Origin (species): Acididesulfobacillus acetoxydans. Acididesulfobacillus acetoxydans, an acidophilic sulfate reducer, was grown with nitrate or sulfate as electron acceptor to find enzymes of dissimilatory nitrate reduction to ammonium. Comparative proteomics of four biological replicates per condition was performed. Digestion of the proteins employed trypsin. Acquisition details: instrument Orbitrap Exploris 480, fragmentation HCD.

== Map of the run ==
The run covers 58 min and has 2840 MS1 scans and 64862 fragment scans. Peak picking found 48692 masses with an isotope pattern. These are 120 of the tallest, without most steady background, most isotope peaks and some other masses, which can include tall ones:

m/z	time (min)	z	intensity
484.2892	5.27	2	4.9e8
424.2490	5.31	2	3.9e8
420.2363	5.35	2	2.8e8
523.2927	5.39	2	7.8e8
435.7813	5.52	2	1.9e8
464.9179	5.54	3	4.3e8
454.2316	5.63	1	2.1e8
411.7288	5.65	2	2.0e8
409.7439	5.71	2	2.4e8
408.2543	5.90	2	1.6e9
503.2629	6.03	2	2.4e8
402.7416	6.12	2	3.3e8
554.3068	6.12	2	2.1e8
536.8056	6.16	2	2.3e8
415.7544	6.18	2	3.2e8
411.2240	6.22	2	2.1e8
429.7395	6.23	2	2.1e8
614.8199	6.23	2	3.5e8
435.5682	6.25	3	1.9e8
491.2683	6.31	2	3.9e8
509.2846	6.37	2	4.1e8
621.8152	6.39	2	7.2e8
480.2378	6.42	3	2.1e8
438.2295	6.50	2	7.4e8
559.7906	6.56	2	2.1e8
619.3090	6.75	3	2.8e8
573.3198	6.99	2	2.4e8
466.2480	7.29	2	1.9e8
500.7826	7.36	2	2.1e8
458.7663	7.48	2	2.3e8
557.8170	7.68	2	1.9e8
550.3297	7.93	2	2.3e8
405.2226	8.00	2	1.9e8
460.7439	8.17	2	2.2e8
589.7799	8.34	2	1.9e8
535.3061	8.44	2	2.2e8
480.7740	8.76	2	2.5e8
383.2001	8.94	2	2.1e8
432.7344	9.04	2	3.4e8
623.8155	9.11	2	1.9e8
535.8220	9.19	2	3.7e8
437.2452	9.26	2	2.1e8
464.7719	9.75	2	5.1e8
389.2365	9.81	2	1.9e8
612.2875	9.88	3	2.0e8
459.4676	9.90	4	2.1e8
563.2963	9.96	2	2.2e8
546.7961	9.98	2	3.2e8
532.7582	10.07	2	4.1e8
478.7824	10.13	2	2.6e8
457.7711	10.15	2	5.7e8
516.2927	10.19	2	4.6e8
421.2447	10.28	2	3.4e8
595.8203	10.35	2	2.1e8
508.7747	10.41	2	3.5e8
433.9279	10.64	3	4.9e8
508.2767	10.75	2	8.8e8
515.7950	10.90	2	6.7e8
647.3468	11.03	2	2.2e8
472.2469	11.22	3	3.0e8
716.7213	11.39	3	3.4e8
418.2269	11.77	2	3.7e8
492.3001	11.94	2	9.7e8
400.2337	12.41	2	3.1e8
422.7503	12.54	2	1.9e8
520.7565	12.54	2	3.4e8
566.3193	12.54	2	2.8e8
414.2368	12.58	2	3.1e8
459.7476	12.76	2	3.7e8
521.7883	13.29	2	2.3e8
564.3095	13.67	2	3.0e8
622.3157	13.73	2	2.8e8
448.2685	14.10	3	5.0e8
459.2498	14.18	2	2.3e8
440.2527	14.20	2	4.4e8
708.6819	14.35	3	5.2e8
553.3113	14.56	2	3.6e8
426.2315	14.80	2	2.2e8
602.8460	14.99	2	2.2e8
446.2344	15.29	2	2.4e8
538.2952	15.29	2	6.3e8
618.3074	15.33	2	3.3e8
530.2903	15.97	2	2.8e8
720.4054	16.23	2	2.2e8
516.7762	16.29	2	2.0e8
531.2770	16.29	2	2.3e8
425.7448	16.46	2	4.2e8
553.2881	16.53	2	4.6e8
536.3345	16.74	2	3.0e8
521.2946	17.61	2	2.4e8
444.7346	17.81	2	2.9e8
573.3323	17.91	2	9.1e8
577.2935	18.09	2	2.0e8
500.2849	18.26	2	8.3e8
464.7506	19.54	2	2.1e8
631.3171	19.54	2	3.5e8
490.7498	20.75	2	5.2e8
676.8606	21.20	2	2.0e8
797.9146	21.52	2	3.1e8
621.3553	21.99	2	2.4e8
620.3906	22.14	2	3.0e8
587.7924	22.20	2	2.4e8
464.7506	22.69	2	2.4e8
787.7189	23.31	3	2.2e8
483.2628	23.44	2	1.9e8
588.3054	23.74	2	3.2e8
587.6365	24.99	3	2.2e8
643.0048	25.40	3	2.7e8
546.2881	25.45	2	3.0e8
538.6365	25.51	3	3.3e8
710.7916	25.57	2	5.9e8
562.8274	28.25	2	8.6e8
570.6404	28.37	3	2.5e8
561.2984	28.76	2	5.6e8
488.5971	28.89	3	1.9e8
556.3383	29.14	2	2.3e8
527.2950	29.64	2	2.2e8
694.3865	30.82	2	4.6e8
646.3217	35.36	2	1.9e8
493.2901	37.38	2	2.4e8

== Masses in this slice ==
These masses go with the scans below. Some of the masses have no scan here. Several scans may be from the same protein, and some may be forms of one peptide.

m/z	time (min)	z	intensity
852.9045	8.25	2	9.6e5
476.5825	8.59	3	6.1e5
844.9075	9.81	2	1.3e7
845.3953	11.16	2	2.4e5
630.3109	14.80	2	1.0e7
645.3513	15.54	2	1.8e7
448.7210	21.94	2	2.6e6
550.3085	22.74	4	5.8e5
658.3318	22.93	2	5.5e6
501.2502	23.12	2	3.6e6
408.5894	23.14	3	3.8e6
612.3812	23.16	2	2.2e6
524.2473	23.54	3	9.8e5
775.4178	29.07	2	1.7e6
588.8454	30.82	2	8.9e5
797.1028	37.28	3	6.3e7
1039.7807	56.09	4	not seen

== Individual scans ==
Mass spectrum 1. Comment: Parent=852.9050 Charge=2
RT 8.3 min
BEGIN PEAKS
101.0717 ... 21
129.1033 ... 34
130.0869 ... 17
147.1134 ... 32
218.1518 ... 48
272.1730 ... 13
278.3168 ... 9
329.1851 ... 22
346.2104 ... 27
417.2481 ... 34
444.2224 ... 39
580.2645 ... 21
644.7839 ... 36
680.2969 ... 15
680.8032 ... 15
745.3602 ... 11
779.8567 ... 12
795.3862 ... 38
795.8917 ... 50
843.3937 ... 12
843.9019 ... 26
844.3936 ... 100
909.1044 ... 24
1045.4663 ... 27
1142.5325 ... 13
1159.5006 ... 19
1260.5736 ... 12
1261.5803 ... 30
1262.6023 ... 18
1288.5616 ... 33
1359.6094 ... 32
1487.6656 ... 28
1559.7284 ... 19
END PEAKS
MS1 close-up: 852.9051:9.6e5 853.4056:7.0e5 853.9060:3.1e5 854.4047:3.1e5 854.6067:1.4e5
Shortlist:
* DTARPNSTW(+15.99)NEAQAK (0.75)
Assignments: 101.0717 immonium Q | 129.1033 y1-H2O+ | 130.0869 y1-NH3+ | 147.1134 y1+ | 218.1518 y2+ | 329.1851 y3-NH3+ | 346.2104 y3+ | 417.2481 y4+ | 444.2224 b4+ | 580.2645 b10++ | 644.7839 b11++ | 680.2969 b12++ | 680.8032 b12++ 13C | 779.8567 b14++ | 795.3862 y14++ | 795.8917 y14++ 13C | 843.3937 b8+ | 843.9019 precursor-H2O++ | 844.3936 precursor-NH3++ | 1045.4663 b9+ | 1159.5006 b10+ | 1260.5736 a11+ | 1261.5803 y11+ | 1288.5616 b11+ | 1359.6094 b12+ | 1487.6656 b13+

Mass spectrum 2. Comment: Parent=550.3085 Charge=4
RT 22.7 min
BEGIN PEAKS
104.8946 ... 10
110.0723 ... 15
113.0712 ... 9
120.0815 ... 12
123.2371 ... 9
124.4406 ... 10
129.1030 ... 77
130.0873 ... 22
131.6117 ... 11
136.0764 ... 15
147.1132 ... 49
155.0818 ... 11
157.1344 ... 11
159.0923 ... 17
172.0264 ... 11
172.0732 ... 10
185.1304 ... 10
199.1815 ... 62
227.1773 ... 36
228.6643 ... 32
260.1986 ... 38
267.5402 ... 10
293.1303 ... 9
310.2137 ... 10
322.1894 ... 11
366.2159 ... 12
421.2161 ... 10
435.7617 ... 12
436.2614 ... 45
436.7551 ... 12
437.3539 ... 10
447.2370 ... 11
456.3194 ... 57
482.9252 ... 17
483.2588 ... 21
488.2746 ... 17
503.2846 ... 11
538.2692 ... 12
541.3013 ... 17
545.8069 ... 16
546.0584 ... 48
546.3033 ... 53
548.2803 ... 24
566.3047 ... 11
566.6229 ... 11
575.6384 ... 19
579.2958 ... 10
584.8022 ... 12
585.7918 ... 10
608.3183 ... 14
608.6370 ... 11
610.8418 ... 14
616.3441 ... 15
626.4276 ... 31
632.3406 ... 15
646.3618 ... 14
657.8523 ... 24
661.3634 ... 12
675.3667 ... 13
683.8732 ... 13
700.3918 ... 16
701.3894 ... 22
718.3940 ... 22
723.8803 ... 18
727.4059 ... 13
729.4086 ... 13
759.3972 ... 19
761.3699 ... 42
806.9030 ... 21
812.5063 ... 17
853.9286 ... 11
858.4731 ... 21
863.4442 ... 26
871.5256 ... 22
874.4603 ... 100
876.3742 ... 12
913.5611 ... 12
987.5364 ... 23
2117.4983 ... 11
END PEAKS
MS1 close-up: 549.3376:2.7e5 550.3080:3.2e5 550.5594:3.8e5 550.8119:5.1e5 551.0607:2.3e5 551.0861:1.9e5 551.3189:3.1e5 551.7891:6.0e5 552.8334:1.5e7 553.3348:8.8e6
Shortlist:
* QAIAHKDYEKTTWGLPVIK (0.90)
Assignments: 110.0723 immonium H | 129.1030 y1-H2O+ | 130.0873 y1-NH3+ | 136.0764 immonium Y | 147.1132 y1+ | 159.0923 immonium W | 228.6643 y4++ | 260.1986 y2+ | 310.2137 int. LPV | 322.1894 int. IAH | 366.2159 b4-H2O+ | 456.3194 y4+ | 545.8069 precursor-H2O++++ | 546.0584 precursor-NH3++++ | 626.4276 y6+ | 806.9030 b14-NH3++ | 812.5063 y7+ | 863.4442 b15-NH3++ | 913.5611 y8+

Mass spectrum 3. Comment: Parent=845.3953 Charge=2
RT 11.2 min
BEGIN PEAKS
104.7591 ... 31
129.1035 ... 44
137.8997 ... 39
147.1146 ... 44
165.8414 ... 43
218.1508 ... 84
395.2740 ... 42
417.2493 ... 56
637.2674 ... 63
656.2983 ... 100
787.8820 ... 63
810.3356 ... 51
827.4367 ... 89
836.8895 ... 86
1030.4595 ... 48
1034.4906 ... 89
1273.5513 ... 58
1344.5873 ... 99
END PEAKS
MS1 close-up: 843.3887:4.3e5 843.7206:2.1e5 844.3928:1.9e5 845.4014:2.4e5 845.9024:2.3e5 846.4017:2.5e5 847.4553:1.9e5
Shortlist:
* DTARPN(+0.98)STWNEAQAK (0.99)
Assignments: 129.1035 y1-H2O+ | 147.1146 y1+ | 218.1508 y2+ | 417.2493 y4+ | 637.2674 b11++ | 656.2983 b6+ | 787.8820 y14++ | 836.8895 precursor-NH3++ | 1030.4595 b9+ | 1034.4906 y9+ | 1273.5513 b11+ | 1344.5873 b12+

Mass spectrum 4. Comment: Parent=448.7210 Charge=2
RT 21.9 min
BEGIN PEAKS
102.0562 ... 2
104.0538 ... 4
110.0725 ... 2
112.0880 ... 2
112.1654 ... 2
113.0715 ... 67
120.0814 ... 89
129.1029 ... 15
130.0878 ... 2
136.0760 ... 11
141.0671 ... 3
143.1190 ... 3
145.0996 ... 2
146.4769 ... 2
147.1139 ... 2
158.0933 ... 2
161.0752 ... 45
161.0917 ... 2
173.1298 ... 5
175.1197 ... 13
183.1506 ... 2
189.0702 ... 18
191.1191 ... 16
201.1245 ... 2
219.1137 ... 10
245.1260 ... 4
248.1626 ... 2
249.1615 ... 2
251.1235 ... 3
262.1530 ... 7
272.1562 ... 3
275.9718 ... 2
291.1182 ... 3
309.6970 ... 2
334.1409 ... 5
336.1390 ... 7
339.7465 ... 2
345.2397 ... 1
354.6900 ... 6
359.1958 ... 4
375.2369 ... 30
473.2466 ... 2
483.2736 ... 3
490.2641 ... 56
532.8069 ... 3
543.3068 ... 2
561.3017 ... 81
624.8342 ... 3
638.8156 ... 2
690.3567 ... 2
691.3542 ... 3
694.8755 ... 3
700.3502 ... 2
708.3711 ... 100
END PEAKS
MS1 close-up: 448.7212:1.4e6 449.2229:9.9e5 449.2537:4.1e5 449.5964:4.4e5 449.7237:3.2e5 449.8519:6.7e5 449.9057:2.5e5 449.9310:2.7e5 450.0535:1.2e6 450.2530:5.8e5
Shortlist:
* GMFADISR (0.99)
Assignments: 104.0538 immonium M | 112.0880 immonium R-NH3 | 120.0814 immonium F | 158.0933 y1-NH3+ | 161.0752 a2+ | 173.1298 int. IS-CO | 175.1197 y1+ | 189.0702 b2+ | 191.1191 int. FA-CO | 201.1245 int. IS | 219.1137 int. FA | 245.1260 y2-NH3+ | 262.1530 y2+ | 334.1409 int. FAD | 336.1390 b3+ | 354.6900 y6++ | 375.2369 y3+ | 490.2641 y4+ | 561.3017 y5+ | 690.3567 y6-H2O+ | 708.3711 y6+

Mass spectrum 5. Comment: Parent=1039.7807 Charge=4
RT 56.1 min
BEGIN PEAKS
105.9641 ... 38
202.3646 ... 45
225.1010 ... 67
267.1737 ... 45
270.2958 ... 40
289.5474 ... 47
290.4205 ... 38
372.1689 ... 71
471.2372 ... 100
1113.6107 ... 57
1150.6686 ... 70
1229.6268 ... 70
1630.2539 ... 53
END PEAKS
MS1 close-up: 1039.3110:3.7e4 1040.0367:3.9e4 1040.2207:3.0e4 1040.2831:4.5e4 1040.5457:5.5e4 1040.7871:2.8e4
Shortlist:
* SHFVPDNIEVNQGDHVDLYLTNIEQQPNITHGLAISK (0.60)
Assignments: 225.1010 b2+ | 372.1689 b3+ | 471.2372 b4+ | 1150.6686 y11+

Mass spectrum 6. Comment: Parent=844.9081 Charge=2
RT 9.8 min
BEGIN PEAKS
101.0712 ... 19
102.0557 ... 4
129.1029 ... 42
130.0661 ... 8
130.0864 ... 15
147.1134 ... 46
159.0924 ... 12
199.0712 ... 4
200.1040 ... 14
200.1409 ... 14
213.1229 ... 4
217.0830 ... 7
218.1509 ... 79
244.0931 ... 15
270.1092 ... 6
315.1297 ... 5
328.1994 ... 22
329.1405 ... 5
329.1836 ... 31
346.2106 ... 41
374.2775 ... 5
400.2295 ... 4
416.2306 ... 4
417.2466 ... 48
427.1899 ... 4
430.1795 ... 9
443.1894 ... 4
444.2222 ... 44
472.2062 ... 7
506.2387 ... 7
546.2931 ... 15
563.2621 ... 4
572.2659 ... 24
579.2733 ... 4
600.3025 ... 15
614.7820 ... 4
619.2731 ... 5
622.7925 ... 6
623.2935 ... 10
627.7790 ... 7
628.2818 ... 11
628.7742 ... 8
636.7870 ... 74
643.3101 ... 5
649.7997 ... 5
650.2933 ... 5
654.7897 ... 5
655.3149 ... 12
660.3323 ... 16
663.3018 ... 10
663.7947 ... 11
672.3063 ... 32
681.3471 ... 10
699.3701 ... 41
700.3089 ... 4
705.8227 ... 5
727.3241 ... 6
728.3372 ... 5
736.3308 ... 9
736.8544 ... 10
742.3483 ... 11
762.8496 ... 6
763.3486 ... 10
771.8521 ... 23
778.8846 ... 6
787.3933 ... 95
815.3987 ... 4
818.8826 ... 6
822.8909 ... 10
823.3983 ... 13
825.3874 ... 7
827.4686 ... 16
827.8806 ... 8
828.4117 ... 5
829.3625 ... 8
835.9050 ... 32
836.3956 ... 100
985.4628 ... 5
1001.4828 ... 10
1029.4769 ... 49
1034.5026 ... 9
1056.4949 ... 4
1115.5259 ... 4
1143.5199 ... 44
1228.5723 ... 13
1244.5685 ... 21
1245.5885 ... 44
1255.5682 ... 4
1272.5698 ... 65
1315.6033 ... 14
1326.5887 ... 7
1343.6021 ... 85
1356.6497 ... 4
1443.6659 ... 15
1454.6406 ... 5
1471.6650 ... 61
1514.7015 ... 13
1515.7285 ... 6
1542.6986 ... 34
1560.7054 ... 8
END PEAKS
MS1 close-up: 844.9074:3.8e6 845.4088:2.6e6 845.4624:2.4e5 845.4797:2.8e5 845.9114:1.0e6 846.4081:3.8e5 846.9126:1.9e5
Compared with scan 3, this peptide measures about 0.97 Da lighter. Recurring here: that scan's y1+, y2+, y4+ and y9+. Shifted by that mass, divided by the ion's charge: that scan's b6+ to 655.3149, b9+ to 1029.4769, b11+ to 1272.5698, b11++ to 636.7870, b12+ to 1343.6021.
Shortlist:
* DTARPNSTWNEAQAK (0.99)
Assignments: 101.0712 immonium Q | 102.0557 immonium E | 129.1029 y1-H2O+ | 130.0864 y1-NH3+ | 147.1134 y1+ | 159.0924 immonium W | 199.0712 b2-H2O+ | 200.1040 int. AQ | 200.1409 y2-H2O+ | 217.0830 b2+ | 218.1509 y2+ | 244.0931 int. NE | 270.1092 b3-H2O+ | 315.1297 int. NEA | 328.1994 y3-H2O+ | 329.1836 y3-NH3+ | 346.2106 y3+ | 417.2466 y4+ | 427.1899 b4-NH3+ | 443.1894 int. NEAQ | 444.2222 b4+ | 506.2387 b9-H2O++ | 546.2931 y5+ | 563.2621 b10-H2O++ | 572.2659 b10++ | 614.7820 y11-NH3++ | 623.2935 y11++ | 627.7790 b11-H2O++ | 628.2818 b11-NH3++ | 636.7870 b11++ | 643.3101 y6-NH3+ | 655.3149 b6+ | 660.3323 y6+ | 663.3018 b12-H2O++ | 663.7947 b12-NH3++ | 672.3063 b12++ | 700.3089 int. PNSTWN | 727.3241 b13-H2O++ | 736.3308 b13++ | 742.3483 b7+ | 762.8496 b14-H2O++ | 763.3486 b14-NH3++ | 771.8521 b14++ | 778.8846 y14-NH3++ | 787.3933 y14++ | 825.3874 b8-H2O+ | 828.4117 y7-H2O+ | 835.9050 precursor-H2O++ | 836.3956 precursor-NH3++ | 1001.4828 a9+ | 1029.4769 b9+ | 1034.5026 y9+ | 1115.5259 a10+ | 1143.5199 b10+ | 1228.5723 y11-NH3+ | 1244.5685 a11+ | 1245.5885 y11+ | 1272.5698 b11+ | 1315.6033 a12+ | 1326.5887 b12-NH3+ | 1343.6021 b12+ | 1443.6659 a13+ | 1454.6406 b13-NH3+ | 1471.6650 b13+ | 1514.7015 a14+ | 1542.6986 b14+

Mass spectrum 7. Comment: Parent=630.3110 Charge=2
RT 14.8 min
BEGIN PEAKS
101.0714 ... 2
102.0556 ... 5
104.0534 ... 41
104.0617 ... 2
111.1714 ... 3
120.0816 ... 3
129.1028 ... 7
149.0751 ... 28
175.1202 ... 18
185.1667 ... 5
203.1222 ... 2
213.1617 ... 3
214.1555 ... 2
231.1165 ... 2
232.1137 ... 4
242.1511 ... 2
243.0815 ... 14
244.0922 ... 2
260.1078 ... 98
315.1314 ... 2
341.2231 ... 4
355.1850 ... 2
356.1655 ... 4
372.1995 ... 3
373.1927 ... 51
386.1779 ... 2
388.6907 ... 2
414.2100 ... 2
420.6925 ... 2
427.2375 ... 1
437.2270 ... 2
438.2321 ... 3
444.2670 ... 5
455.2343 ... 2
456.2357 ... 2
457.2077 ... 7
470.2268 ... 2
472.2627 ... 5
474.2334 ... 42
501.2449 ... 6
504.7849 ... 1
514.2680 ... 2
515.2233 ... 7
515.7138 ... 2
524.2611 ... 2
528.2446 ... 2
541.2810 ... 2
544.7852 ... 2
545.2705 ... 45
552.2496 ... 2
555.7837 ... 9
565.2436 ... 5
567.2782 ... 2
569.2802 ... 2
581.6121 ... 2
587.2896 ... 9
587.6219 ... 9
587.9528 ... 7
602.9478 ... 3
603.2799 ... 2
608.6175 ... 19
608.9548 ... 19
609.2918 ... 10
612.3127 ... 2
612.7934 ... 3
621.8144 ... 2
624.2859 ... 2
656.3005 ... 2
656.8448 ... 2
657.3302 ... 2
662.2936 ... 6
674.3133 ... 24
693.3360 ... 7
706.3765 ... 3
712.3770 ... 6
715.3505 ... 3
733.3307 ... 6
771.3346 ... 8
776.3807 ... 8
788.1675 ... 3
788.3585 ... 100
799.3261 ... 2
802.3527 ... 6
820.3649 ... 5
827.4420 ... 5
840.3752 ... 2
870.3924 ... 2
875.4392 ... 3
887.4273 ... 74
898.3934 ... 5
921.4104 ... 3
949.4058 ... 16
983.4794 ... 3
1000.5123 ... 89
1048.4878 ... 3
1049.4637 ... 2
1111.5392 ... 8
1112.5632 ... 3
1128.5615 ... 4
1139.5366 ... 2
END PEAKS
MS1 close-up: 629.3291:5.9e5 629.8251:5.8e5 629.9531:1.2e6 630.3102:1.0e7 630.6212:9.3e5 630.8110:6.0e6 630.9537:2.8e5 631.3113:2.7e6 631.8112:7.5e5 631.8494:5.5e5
Shortlist:
* MQLVNEAPSDR (0.99)
Assignments: 101.0714 immonium Q | 102.0556 immonium E | 104.0534 immonium M | 175.1202 y1+ | 185.1667 int. LV-CO | 213.1617 int. LV | 214.1555 int. QL-CO | 232.1137 a2+ | 242.1511 int. QL | 243.0815 b2-NH3+ | 244.0922 int. NE | 260.1078 b2+ | 315.1314 int. NEA | 341.2231 int. QLV | 355.1850 b3-H2O+ | 356.1655 b3-NH3+ | 373.1927 b3+ | 444.2670 a4+ | 455.2343 b4-NH3+ | 457.2077 y4-NH3+ | 472.2627 b4+ | 474.2334 y4+ | 528.2446 y5-NH3+ | 545.2705 y5+ | 555.7837 y10-H2O++ | 569.2802 b5-NH3+ | 656.3005 y6-H2O+ | 674.3133 y6+ | 715.3505 b6+ | 771.3346 y7-NH3+ | 788.3585 y7+ | 870.3924 y8-NH3+ | 887.4273 y8+ | 983.4794 y9-NH3+ | 1000.5123 y9+ | 1111.5392 y10-NH3+ | 1128.5615 y10+
Another precursor seems to contribute: RQDDFASEVM(+15.99)KEM(+15.99)NR [z=3] - 515.2233 b4+ | 565.2436 y4+ | 662.2936 b5+ | 693.3360 y5+ | 733.3307 b6+ | 820.3649 b7+ | 840.3752 y6+ | 949.4058 b8+

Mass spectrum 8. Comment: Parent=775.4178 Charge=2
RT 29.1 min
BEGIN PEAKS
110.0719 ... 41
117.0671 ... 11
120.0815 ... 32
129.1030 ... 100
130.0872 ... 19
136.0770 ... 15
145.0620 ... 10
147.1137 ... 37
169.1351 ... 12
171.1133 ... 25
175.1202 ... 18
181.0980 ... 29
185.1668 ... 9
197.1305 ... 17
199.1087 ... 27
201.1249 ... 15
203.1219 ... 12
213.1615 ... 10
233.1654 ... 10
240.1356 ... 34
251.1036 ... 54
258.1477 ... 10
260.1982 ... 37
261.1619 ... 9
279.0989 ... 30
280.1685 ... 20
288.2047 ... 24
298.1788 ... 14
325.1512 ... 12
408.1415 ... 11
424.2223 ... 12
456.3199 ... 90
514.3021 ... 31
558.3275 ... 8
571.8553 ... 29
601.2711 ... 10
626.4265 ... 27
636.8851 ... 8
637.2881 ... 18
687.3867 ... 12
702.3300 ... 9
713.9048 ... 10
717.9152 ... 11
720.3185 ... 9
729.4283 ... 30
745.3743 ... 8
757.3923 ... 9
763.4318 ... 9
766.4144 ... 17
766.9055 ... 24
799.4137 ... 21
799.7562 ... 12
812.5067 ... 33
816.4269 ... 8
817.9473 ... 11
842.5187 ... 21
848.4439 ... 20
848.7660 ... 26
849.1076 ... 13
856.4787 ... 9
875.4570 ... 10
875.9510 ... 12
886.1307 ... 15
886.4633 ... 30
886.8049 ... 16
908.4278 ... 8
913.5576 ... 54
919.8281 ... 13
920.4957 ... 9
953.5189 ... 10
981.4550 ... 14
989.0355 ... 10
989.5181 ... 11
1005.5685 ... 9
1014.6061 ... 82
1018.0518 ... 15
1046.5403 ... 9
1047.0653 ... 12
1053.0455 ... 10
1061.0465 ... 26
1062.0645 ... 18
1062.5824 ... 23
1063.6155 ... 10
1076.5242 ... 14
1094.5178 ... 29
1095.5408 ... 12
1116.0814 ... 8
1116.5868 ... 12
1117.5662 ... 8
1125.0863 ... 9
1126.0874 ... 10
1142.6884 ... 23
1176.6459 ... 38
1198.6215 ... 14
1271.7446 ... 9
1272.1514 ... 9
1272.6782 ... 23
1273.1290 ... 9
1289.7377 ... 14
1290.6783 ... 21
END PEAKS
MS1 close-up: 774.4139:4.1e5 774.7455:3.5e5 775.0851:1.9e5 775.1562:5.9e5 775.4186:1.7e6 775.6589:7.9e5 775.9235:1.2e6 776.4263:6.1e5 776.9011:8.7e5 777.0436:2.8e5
Against scan 2, the neutral mass is about 648.38 Da lighter. The peaks in common include scan 2's y1+, y2+, y4+, y6+, y7+ and y8+.
Shortlist:
* DYEKTTWGLPVIK (0.99)
Assignments: 129.1030 y1-H2O+ | 130.0872 y1-NH3+ | 136.0770 immonium Y | 147.1137 y1+ | 251.1036 a2+ | 260.1982 y2+ | 279.0989 b2+ | 408.1415 b3+ | 456.3199 y4+ | 571.8553 y10++ | 626.4265 y6+ | 637.2881 b5+ | 717.9152 y12++ | 720.3185 b6-H2O+ | 766.4144 precursor-H2O++ | 766.9055 precursor-NH3++ | 812.5067 y7+ | 913.5576 y8+ | 1014.6061 y9+ | 1076.5242 b9-H2O+ | 1094.5178 b9+ | 1142.6884 y10+ | 1271.7446 y11+
Another precursor seems to contribute: GSPTVLFFQSGHEVGQHLNGYISKPEIR [z=4] - 145.0620 b2+ | 175.1202 y1+ | 288.2047 y2+ | 514.3021 y4+ | 729.4283 y6+ | 842.5187 y7+ | 1176.6459 y10+

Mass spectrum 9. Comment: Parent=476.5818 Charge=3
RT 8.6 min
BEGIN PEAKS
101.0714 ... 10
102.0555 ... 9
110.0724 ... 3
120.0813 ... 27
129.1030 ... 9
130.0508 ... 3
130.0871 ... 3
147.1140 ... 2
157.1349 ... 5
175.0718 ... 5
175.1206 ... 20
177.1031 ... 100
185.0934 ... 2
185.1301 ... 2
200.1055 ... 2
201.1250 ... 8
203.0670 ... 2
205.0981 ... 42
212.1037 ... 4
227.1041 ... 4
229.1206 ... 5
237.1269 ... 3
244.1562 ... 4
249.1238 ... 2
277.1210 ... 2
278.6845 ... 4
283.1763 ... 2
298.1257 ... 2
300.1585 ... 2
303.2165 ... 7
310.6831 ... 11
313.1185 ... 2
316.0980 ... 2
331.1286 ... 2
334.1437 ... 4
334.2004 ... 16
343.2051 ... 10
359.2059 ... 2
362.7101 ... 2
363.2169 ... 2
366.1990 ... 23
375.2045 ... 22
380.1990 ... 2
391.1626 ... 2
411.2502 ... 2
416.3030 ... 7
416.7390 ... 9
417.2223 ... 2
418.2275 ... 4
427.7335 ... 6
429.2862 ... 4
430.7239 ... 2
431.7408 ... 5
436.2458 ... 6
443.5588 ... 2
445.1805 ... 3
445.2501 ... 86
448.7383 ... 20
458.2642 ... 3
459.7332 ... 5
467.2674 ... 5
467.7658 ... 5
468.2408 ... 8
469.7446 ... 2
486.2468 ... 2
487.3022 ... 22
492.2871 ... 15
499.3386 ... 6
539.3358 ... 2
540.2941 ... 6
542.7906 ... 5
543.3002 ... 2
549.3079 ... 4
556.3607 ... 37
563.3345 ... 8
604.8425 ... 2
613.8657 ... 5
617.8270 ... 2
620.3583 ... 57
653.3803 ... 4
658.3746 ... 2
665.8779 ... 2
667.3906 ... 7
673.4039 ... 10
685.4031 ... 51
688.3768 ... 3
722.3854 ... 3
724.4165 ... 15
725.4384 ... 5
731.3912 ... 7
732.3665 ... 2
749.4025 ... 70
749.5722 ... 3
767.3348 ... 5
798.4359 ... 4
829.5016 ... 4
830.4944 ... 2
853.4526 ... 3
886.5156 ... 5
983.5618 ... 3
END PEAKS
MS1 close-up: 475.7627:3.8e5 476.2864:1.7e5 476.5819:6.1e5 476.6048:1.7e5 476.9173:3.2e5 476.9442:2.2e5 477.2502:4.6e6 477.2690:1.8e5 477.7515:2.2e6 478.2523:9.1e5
Shortlist:
* DSQNPGGVSVPSRK (0.90)
Assignments: 101.0714 immonium Q | 129.1030 y1-H2O+ | 130.0871 y1-NH3+ | 147.1140 y1+ | 175.0718 a2+ | 203.0670 b2+ | 244.1562 y4++ | 303.2165 y2+ | 313.1185 b3-H2O+ | 331.1286 b3+ | 487.3022 y4+ | 492.2871 y10++ | 540.2941 y11-H2O++ | 549.3079 y11++ | 673.4039 y6+ | 829.5016 y8+ | 886.5156 y9+ | 983.5618 y10+

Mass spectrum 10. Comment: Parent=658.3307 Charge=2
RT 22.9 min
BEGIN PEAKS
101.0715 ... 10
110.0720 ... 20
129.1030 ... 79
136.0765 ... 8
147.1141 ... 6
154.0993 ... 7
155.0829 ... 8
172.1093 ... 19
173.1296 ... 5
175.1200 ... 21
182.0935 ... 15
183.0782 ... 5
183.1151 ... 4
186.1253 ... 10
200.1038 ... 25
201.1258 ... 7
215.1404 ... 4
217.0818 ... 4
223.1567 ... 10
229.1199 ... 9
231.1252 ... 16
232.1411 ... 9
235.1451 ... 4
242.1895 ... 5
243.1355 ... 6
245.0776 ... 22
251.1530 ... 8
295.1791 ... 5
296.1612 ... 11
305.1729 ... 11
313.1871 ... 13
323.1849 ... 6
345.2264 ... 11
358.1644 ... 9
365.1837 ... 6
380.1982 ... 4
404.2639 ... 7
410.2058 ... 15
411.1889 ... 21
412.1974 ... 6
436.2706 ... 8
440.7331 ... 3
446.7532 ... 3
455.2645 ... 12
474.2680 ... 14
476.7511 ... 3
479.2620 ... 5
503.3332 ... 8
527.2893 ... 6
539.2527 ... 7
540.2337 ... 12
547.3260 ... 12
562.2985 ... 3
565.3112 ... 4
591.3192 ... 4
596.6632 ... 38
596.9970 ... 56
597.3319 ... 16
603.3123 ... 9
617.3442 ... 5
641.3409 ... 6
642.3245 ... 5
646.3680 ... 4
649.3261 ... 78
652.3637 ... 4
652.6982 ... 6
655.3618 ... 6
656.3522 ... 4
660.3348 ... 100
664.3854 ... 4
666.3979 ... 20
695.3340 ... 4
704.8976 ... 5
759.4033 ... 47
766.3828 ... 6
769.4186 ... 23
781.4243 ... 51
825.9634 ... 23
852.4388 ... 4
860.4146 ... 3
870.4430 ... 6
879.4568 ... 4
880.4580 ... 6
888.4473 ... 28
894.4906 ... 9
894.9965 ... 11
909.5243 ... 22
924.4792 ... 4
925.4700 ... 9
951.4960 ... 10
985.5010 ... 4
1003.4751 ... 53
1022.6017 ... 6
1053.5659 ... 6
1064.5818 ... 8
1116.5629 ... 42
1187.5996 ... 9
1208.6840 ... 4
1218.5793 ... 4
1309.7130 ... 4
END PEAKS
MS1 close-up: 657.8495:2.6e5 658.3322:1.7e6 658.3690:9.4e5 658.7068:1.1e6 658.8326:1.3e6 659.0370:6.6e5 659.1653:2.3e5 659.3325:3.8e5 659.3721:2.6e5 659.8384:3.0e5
Shortlist:
* QALDEVGEELGR (0.99)
Assignments: 101.0715 a1+ | 172.1093 a2+ | 175.1200 y1+ | 182.0935 b2-H2O+ | 183.0782 b2-NH3+ | 200.1038 b2+ | 201.1258 int. LD-CO | 215.1404 int. EL-CO | 217.0818 int. DE-CO | 229.1199 int. LD | 232.1411 y2+ | 243.1355 int. EL | 245.0776 int. DE | 295.1791 b3-H2O+ | 296.1612 b3-NH3+ | 313.1871 b3+ | 345.2264 y3+ | 358.1644 int. LDE | 410.2058 b4-H2O+ | 411.1889 b4-NH3+ | 474.2680 y4+ | 539.2527 b5-H2O+ | 540.2337 b5-NH3+ | 603.3123 y5+ | 642.3245 y6-H2O+ | 649.3261 precursor-H2O++ | 660.3348 y6+ | 695.3340 b7-H2O+ | 759.4033 y7+ | 870.4430 y8-H2O+ | 888.4473 y8+ | 1003.4751 y9+ | 1116.5629 y10+ | 1187.5996 y11+
Another precursor seems to contribute: GKHIEVTDALKDYVTKR [z=3] - 186.1253 b2+ | 323.1849 b3+ | 404.2639 y3+ | 436.2706 b4+ | 503.3332 y4+ | 565.3112 b5+ | 664.3854 b6+ | 666.3979 y5+ | 781.4243 y6+ | 880.4580 b8+ | 909.5243 y7+ | 951.4960 b9+ | 1022.6017 y8+ | 1064.5818 b10+ | 1309.7130 y11+

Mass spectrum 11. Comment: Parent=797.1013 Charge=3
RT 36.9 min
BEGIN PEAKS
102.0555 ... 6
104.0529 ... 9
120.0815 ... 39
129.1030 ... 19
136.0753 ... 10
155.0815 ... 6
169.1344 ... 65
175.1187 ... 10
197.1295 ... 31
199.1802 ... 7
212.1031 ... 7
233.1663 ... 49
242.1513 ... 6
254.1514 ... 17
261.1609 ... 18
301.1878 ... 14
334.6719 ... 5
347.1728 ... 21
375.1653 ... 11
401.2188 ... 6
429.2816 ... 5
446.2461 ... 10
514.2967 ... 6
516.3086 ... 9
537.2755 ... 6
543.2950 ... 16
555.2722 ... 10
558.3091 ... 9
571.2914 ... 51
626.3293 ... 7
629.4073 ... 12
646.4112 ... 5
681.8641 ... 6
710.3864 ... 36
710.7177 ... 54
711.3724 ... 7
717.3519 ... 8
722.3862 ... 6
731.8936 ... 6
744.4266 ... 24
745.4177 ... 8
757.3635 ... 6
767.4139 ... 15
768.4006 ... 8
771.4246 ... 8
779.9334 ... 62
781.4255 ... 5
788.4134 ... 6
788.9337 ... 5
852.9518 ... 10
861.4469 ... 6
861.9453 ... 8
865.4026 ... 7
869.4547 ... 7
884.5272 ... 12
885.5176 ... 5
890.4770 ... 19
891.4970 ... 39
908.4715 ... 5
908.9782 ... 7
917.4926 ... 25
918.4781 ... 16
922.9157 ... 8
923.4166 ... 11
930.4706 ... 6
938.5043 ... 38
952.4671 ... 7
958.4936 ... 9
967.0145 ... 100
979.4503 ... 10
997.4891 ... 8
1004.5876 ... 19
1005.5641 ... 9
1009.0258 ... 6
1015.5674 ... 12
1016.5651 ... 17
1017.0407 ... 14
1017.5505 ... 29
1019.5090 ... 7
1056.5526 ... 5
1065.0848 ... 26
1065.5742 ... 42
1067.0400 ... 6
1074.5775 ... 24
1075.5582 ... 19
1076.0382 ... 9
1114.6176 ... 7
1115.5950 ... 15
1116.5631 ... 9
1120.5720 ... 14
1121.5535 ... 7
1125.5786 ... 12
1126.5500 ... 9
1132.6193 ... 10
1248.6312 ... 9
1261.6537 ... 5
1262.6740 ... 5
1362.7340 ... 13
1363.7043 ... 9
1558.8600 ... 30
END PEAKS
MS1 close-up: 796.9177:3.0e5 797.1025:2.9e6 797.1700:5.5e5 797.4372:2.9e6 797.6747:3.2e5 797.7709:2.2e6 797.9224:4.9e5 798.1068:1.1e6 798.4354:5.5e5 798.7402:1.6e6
Shortlist:
* FLPVGPGYPVTEQLFDISKGPK (0.99)
Assignments: 102.0555 immonium E | 120.0815 immonium F | 129.1030 y1-H2O+ | 136.0753 immonium Y | 155.0815 int. GP | 169.1344 int. PV-CO | 197.1295 int. PV | 212.1031 int. GPG | 233.1663 a2+ | 254.1514 int. PVG | 261.1609 b2+ | 301.1878 y3+ | 375.1653 int. GPGY | 429.2816 y4+ | 446.2461 y8++ | 514.2967 b5+ | 516.3086 y5+ | 558.3091 y10-NH3++ | 571.2914 int. PVGPGY | 629.4073 y6+ | 681.8641 y12++ | 710.3864 y20+++ | 710.7177 y20+++ 13C | 722.3862 y13-H2O++ | 744.4266 y7+ | 771.4246 y14-NH3++ | 779.9334 y14++ | 852.9518 y15-NH3++ | 861.4469 y15++ | 861.9453 y15++ 13C | 891.4970 y8+ | 938.5043 y17++ | 958.4936 y18-NH3++ | 967.0145 y18++ | 1004.5876 y9+ | 1056.5526 y20-NH3++ | 1065.0848 y20++ | 1114.6176 y10-H2O+ | 1115.5950 y10-NH3+ | 1132.6193 y10+ | 1261.6537 y11+ | 1362.7340 y12+ | 1558.8600 y14+
Another precursor seems to contribute: AGINTVEELTLKTEEDMIKVR [z=3] - 175.1187 y1+ | 242.1513 b3+ | 646.4112 y5+ | 890.4770 y7+ | 1120.5720 y9+

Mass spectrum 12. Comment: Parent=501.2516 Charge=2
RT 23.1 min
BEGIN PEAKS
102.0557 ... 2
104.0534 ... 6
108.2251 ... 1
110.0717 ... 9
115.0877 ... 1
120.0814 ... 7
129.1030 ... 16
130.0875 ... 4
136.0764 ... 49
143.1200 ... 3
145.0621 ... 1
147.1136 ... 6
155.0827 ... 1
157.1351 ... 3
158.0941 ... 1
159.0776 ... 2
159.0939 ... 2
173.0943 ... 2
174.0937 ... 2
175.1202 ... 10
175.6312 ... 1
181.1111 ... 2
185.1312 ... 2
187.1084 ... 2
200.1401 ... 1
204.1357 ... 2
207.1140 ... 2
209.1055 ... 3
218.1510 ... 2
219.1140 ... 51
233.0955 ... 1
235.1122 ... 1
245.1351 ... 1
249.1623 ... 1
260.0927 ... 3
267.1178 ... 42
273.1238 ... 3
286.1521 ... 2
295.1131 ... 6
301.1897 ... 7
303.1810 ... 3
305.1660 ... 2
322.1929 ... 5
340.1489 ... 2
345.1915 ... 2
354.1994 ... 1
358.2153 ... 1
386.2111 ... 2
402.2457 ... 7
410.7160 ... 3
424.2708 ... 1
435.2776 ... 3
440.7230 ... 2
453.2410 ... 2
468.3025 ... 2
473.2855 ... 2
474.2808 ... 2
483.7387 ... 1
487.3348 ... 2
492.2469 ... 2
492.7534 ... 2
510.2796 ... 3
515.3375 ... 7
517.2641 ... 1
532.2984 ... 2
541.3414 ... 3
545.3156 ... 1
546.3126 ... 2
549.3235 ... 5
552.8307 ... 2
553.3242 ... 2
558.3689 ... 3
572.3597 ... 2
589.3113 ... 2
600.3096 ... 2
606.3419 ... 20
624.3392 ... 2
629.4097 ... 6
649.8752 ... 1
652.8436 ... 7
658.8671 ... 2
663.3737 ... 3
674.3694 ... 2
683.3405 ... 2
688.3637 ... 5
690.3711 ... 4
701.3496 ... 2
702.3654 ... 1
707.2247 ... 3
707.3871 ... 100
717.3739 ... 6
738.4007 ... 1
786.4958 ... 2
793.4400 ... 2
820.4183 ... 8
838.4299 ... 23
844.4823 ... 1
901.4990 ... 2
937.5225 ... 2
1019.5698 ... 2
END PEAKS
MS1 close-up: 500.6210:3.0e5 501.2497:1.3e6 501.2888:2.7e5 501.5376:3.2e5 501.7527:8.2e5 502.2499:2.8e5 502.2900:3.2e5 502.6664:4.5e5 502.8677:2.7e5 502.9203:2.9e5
Shortlist:
* YMTGNIFR (0.99)
Assignments: 104.0534 immonium M | 120.0814 immonium F | 136.0764 immonium Y | 158.0941 y1-NH3+ | 159.0776 int. TG | 175.1202 y1+ | 233.0955 int. MT | 267.1178 a2+ | 273.1238 int. TGN | 295.1131 b2+ | 305.1660 y2-NH3+ | 322.1929 y2+ | 345.1915 y6-H2O++ | 354.1994 y6++ | 410.7160 y7-H2O++ | 435.2776 y3+ | 492.2469 precursor-H2O++ | 532.2984 y4-NH3+ | 549.3235 y4+ | 589.3113 y5-NH3+ | 606.3419 y5+ | 690.3711 y6-NH3+ | 707.3871 y6+ | 820.4183 y7-H2O+ | 838.4299 y7+

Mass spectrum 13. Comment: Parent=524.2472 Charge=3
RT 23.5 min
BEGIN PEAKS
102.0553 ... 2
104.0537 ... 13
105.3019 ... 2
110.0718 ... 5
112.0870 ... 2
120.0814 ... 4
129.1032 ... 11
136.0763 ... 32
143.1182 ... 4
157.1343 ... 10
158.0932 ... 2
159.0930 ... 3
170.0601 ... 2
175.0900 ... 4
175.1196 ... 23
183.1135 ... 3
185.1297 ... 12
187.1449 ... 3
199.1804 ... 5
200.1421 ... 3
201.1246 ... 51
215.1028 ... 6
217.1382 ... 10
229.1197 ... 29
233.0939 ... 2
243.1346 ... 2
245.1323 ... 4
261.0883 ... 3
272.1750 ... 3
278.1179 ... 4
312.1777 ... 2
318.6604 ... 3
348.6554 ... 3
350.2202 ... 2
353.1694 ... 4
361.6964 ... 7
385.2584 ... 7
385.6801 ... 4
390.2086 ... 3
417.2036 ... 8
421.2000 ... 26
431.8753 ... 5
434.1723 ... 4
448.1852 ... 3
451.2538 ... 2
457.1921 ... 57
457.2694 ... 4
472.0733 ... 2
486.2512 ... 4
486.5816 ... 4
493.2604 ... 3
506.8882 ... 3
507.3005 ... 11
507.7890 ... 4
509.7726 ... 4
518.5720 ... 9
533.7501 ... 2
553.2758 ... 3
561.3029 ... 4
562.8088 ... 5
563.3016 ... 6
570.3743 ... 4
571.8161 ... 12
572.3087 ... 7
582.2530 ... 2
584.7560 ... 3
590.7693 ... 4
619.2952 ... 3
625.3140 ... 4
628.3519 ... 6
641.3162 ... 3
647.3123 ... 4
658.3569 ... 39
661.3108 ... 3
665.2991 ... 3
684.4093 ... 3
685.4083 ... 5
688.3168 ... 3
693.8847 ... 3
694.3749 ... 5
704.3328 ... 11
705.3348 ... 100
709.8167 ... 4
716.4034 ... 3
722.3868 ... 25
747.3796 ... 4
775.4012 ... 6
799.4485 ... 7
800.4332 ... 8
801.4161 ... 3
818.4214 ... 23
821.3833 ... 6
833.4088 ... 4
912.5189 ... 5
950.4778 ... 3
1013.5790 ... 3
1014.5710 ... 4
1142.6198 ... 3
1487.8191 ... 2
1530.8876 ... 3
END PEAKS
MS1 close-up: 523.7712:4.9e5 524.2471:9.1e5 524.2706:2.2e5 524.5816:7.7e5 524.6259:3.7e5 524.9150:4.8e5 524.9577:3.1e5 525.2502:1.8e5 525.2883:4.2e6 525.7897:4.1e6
Shortlist:
* YNINLAADPGETVR with a calcium ion in place of two protons (+37.947 Da); the site is not settled (0.90)
Assignments: 102.0553 immonium E | 112.0870 immonium R-NH3 | 136.0763 immonium Y | 158.0932 y1-NH3+ | 175.1196 y1+ | 261.0883 b2-NH3+ | 278.1179 b2+ | 431.8753 y12+++ | 518.5720 precursor-NH3+++ | 533.7501 y10++ | 561.3029 y5+ | 582.2530 y11-NH3++ | 590.7693 y11++ | 647.3123 y12++ | 658.3569 y6+ | 704.3328 y13++

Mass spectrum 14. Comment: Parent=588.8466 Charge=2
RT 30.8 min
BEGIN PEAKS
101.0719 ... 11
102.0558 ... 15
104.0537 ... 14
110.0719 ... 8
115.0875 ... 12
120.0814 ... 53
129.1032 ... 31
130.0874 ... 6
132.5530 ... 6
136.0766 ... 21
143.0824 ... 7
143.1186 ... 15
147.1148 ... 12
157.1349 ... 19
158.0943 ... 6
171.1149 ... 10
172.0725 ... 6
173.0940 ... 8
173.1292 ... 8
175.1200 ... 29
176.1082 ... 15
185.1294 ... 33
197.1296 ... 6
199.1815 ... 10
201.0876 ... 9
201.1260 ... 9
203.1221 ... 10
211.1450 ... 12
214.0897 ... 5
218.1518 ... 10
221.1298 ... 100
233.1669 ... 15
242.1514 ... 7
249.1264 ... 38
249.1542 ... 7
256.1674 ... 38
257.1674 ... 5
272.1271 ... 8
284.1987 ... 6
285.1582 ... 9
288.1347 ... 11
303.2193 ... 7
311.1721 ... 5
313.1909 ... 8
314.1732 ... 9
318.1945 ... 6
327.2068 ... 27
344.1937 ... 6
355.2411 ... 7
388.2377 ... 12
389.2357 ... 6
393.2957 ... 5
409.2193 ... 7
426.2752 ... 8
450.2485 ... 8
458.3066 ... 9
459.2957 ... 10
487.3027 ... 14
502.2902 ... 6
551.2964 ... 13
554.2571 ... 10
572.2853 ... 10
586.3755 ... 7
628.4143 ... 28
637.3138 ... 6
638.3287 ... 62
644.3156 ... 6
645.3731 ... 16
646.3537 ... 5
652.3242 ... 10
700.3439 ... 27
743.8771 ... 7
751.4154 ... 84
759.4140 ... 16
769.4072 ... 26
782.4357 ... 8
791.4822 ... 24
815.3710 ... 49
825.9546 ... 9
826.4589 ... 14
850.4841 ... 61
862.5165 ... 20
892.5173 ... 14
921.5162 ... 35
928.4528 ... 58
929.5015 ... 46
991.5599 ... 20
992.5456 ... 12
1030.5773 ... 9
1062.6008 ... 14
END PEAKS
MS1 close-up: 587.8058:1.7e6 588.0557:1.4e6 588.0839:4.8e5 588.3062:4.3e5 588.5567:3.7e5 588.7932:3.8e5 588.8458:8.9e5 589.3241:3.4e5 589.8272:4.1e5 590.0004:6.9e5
Shortlist:
* AALAVLSTFGAR (0.99)
Assignments: 115.0875 a2+ | 120.0814 immonium F | 143.0824 b2+ | 158.0943 y1-NH3+ | 175.1200 y1+ | 256.1674 b3+ | 284.1987 int. LAV | 327.2068 b4+ | 426.2752 b5+ | 450.2485 y4+ | 551.2964 y5+ | 638.3287 y6+ | 751.4154 y7+ | 850.4841 y8+ | 921.5162 y9+
Another precursor seems to contribute: IAEAYGILGIR [z=2] - 185.1294 b2+ | 314.1732 b3+ | 628.4143 y6+ | 791.4822 y7+ | 862.5165 y8+ | 991.5599 y9+ | 1062.6008 y10+

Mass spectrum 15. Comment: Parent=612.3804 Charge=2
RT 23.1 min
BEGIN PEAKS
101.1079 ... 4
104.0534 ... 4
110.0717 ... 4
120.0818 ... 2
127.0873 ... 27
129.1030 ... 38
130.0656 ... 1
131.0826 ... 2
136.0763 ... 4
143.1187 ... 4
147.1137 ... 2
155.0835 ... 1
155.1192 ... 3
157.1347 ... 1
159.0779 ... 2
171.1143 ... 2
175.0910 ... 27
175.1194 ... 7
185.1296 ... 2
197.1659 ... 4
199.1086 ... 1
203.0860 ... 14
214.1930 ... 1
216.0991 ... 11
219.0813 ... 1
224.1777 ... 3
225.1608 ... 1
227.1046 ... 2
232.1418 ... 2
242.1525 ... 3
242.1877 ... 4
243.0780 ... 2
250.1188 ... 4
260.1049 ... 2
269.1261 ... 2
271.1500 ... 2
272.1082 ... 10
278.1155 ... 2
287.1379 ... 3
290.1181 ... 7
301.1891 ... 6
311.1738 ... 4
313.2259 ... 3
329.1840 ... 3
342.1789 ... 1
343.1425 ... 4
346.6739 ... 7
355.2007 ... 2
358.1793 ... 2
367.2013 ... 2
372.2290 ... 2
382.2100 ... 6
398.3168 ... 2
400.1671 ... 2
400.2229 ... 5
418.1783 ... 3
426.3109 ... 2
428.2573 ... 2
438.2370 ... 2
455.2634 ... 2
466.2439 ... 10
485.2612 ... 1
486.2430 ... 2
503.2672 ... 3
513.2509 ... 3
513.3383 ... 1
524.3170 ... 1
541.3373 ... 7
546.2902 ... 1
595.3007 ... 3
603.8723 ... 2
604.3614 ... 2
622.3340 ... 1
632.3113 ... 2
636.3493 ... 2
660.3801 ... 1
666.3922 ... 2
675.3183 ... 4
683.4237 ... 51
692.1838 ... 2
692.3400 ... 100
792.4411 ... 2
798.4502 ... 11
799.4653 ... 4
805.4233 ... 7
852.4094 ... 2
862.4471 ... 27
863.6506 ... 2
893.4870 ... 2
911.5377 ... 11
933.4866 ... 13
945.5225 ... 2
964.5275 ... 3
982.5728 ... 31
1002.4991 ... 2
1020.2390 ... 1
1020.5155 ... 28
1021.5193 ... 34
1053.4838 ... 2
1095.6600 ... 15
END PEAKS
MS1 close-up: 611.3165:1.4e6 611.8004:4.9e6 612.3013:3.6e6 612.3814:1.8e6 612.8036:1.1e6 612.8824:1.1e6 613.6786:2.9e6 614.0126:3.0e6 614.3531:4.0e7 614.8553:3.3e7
Shortlist:
* KLALDPNLIAR (0.99)
Assignments: 101.1079 a1+ | 175.1194 y1+ | 214.1930 a2+ | 224.1777 b2-H2O+ | 225.1608 b2-NH3+ | 242.1877 b2+ | 313.2259 b3+ | 398.3168 a4+ | 426.3109 b4+ | 524.3170 b5-NH3+ | 541.3373 b5+ | 603.8723 precursor-NH3++ | 666.3922 y6-NH3+ | 683.4237 y6+ | 798.4502 y7+ | 911.5377 y8+ | 982.5728 y9+ | 1095.6600 y10+
Another precursor seems to contribute: AMSAGLPESFGR [z=2] - 203.0860 b2+ | 232.1418 y2+ | 290.1181 b3+ | 418.1783 b5+ | 466.2439 y4+ | 692.3400 y6+ | 805.4233 y7+ | 862.4471 y8+ | 933.4866 y9+ | 1020.5155 y10+

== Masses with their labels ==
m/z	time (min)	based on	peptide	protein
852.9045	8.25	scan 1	DTARPNSTW(+15.99)NEAQAK (uncertain)	Cytochrome-c oxidase (A0A8S0WEF1), if the peptide is right
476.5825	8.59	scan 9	DSQNPGGVSVPSRK	D-lysine 5,6-aminomutase alpha subunit (A0A8S0W384)
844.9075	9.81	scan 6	DTARPNSTWNEAQAK	Cytochrome-c oxidase (A0A8S0WEF1)
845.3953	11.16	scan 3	DTARPN(+0.98)STWNEAQAK	Cytochrome-c oxidase (A0A8S0WEF1)
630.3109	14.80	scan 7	MQLVNEAPSDR	Cytochrome-c oxidase (A0A8S0WEF1)
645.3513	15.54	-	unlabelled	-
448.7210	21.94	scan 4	GMFADISR	D-lysine 5,6-aminomutase alpha subunit (A0A8S0W384)
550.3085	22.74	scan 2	QAIAHKDYEKTTWGLPVIK	Cytochrome-c oxidase (A0A8S0WEF1)
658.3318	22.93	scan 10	QALDEVGEELGR	D-lysine 5,6-aminomutase alpha subunit (A0A8S0W384)
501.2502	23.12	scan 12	YMTGNIFR	D-lysine 5,6-aminomutase alpha subunit (A0A8S0W384)
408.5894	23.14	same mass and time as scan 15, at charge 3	KLALDPNLIAR	D-lysine 5,6-aminomutase alpha subunit (A0A8S0W384)
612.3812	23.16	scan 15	KLALDPNLIAR	D-lysine 5,6-aminomutase alpha subunit (A0A8S0W384)
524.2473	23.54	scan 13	YNINLAADPGETVR plus a calcium ion in place of two protons (+37.947 Da), site not determined	Cytochrome-c oxidase (A0A8S0WEF1)
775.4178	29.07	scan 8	DYEKTTWGLPVIK	Cytochrome-c oxidase (A0A8S0WEF1)
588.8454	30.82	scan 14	AALAVLSTFGAR	ruvA
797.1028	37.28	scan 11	FLPVGPGYPVTEQLFDISKGPK	Cytochrome-c oxidase (A0A8S0WEF1)
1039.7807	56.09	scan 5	SHFVPDNIEVNQGDHVDLYLTNIEQQPNITHGLAISK (uncertain)	Cytochrome-c oxidase (A0A8S0WEF1), if the peptide is right

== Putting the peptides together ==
- Scans 2, 3, 6, 7, 8, 11 and 13: 6 peptides of Cytochrome-c oxidase (DEACI_0711, A0A8S0WEF1). These scans cover residues 353-371, 456-488, 510-524 and 578-591 of its 627 residues. Scans 1 and 5 may belong here too.
- Scans 4, 9, 10, 12 and 15: 5 peptides of D-lysine 5,6-aminomutase alpha subunit (DEACI_2074, A0A8S0W384). These scans cover residues 9-19, 222-233, 381-388, 484-491 and 625-638 of its 886 residues.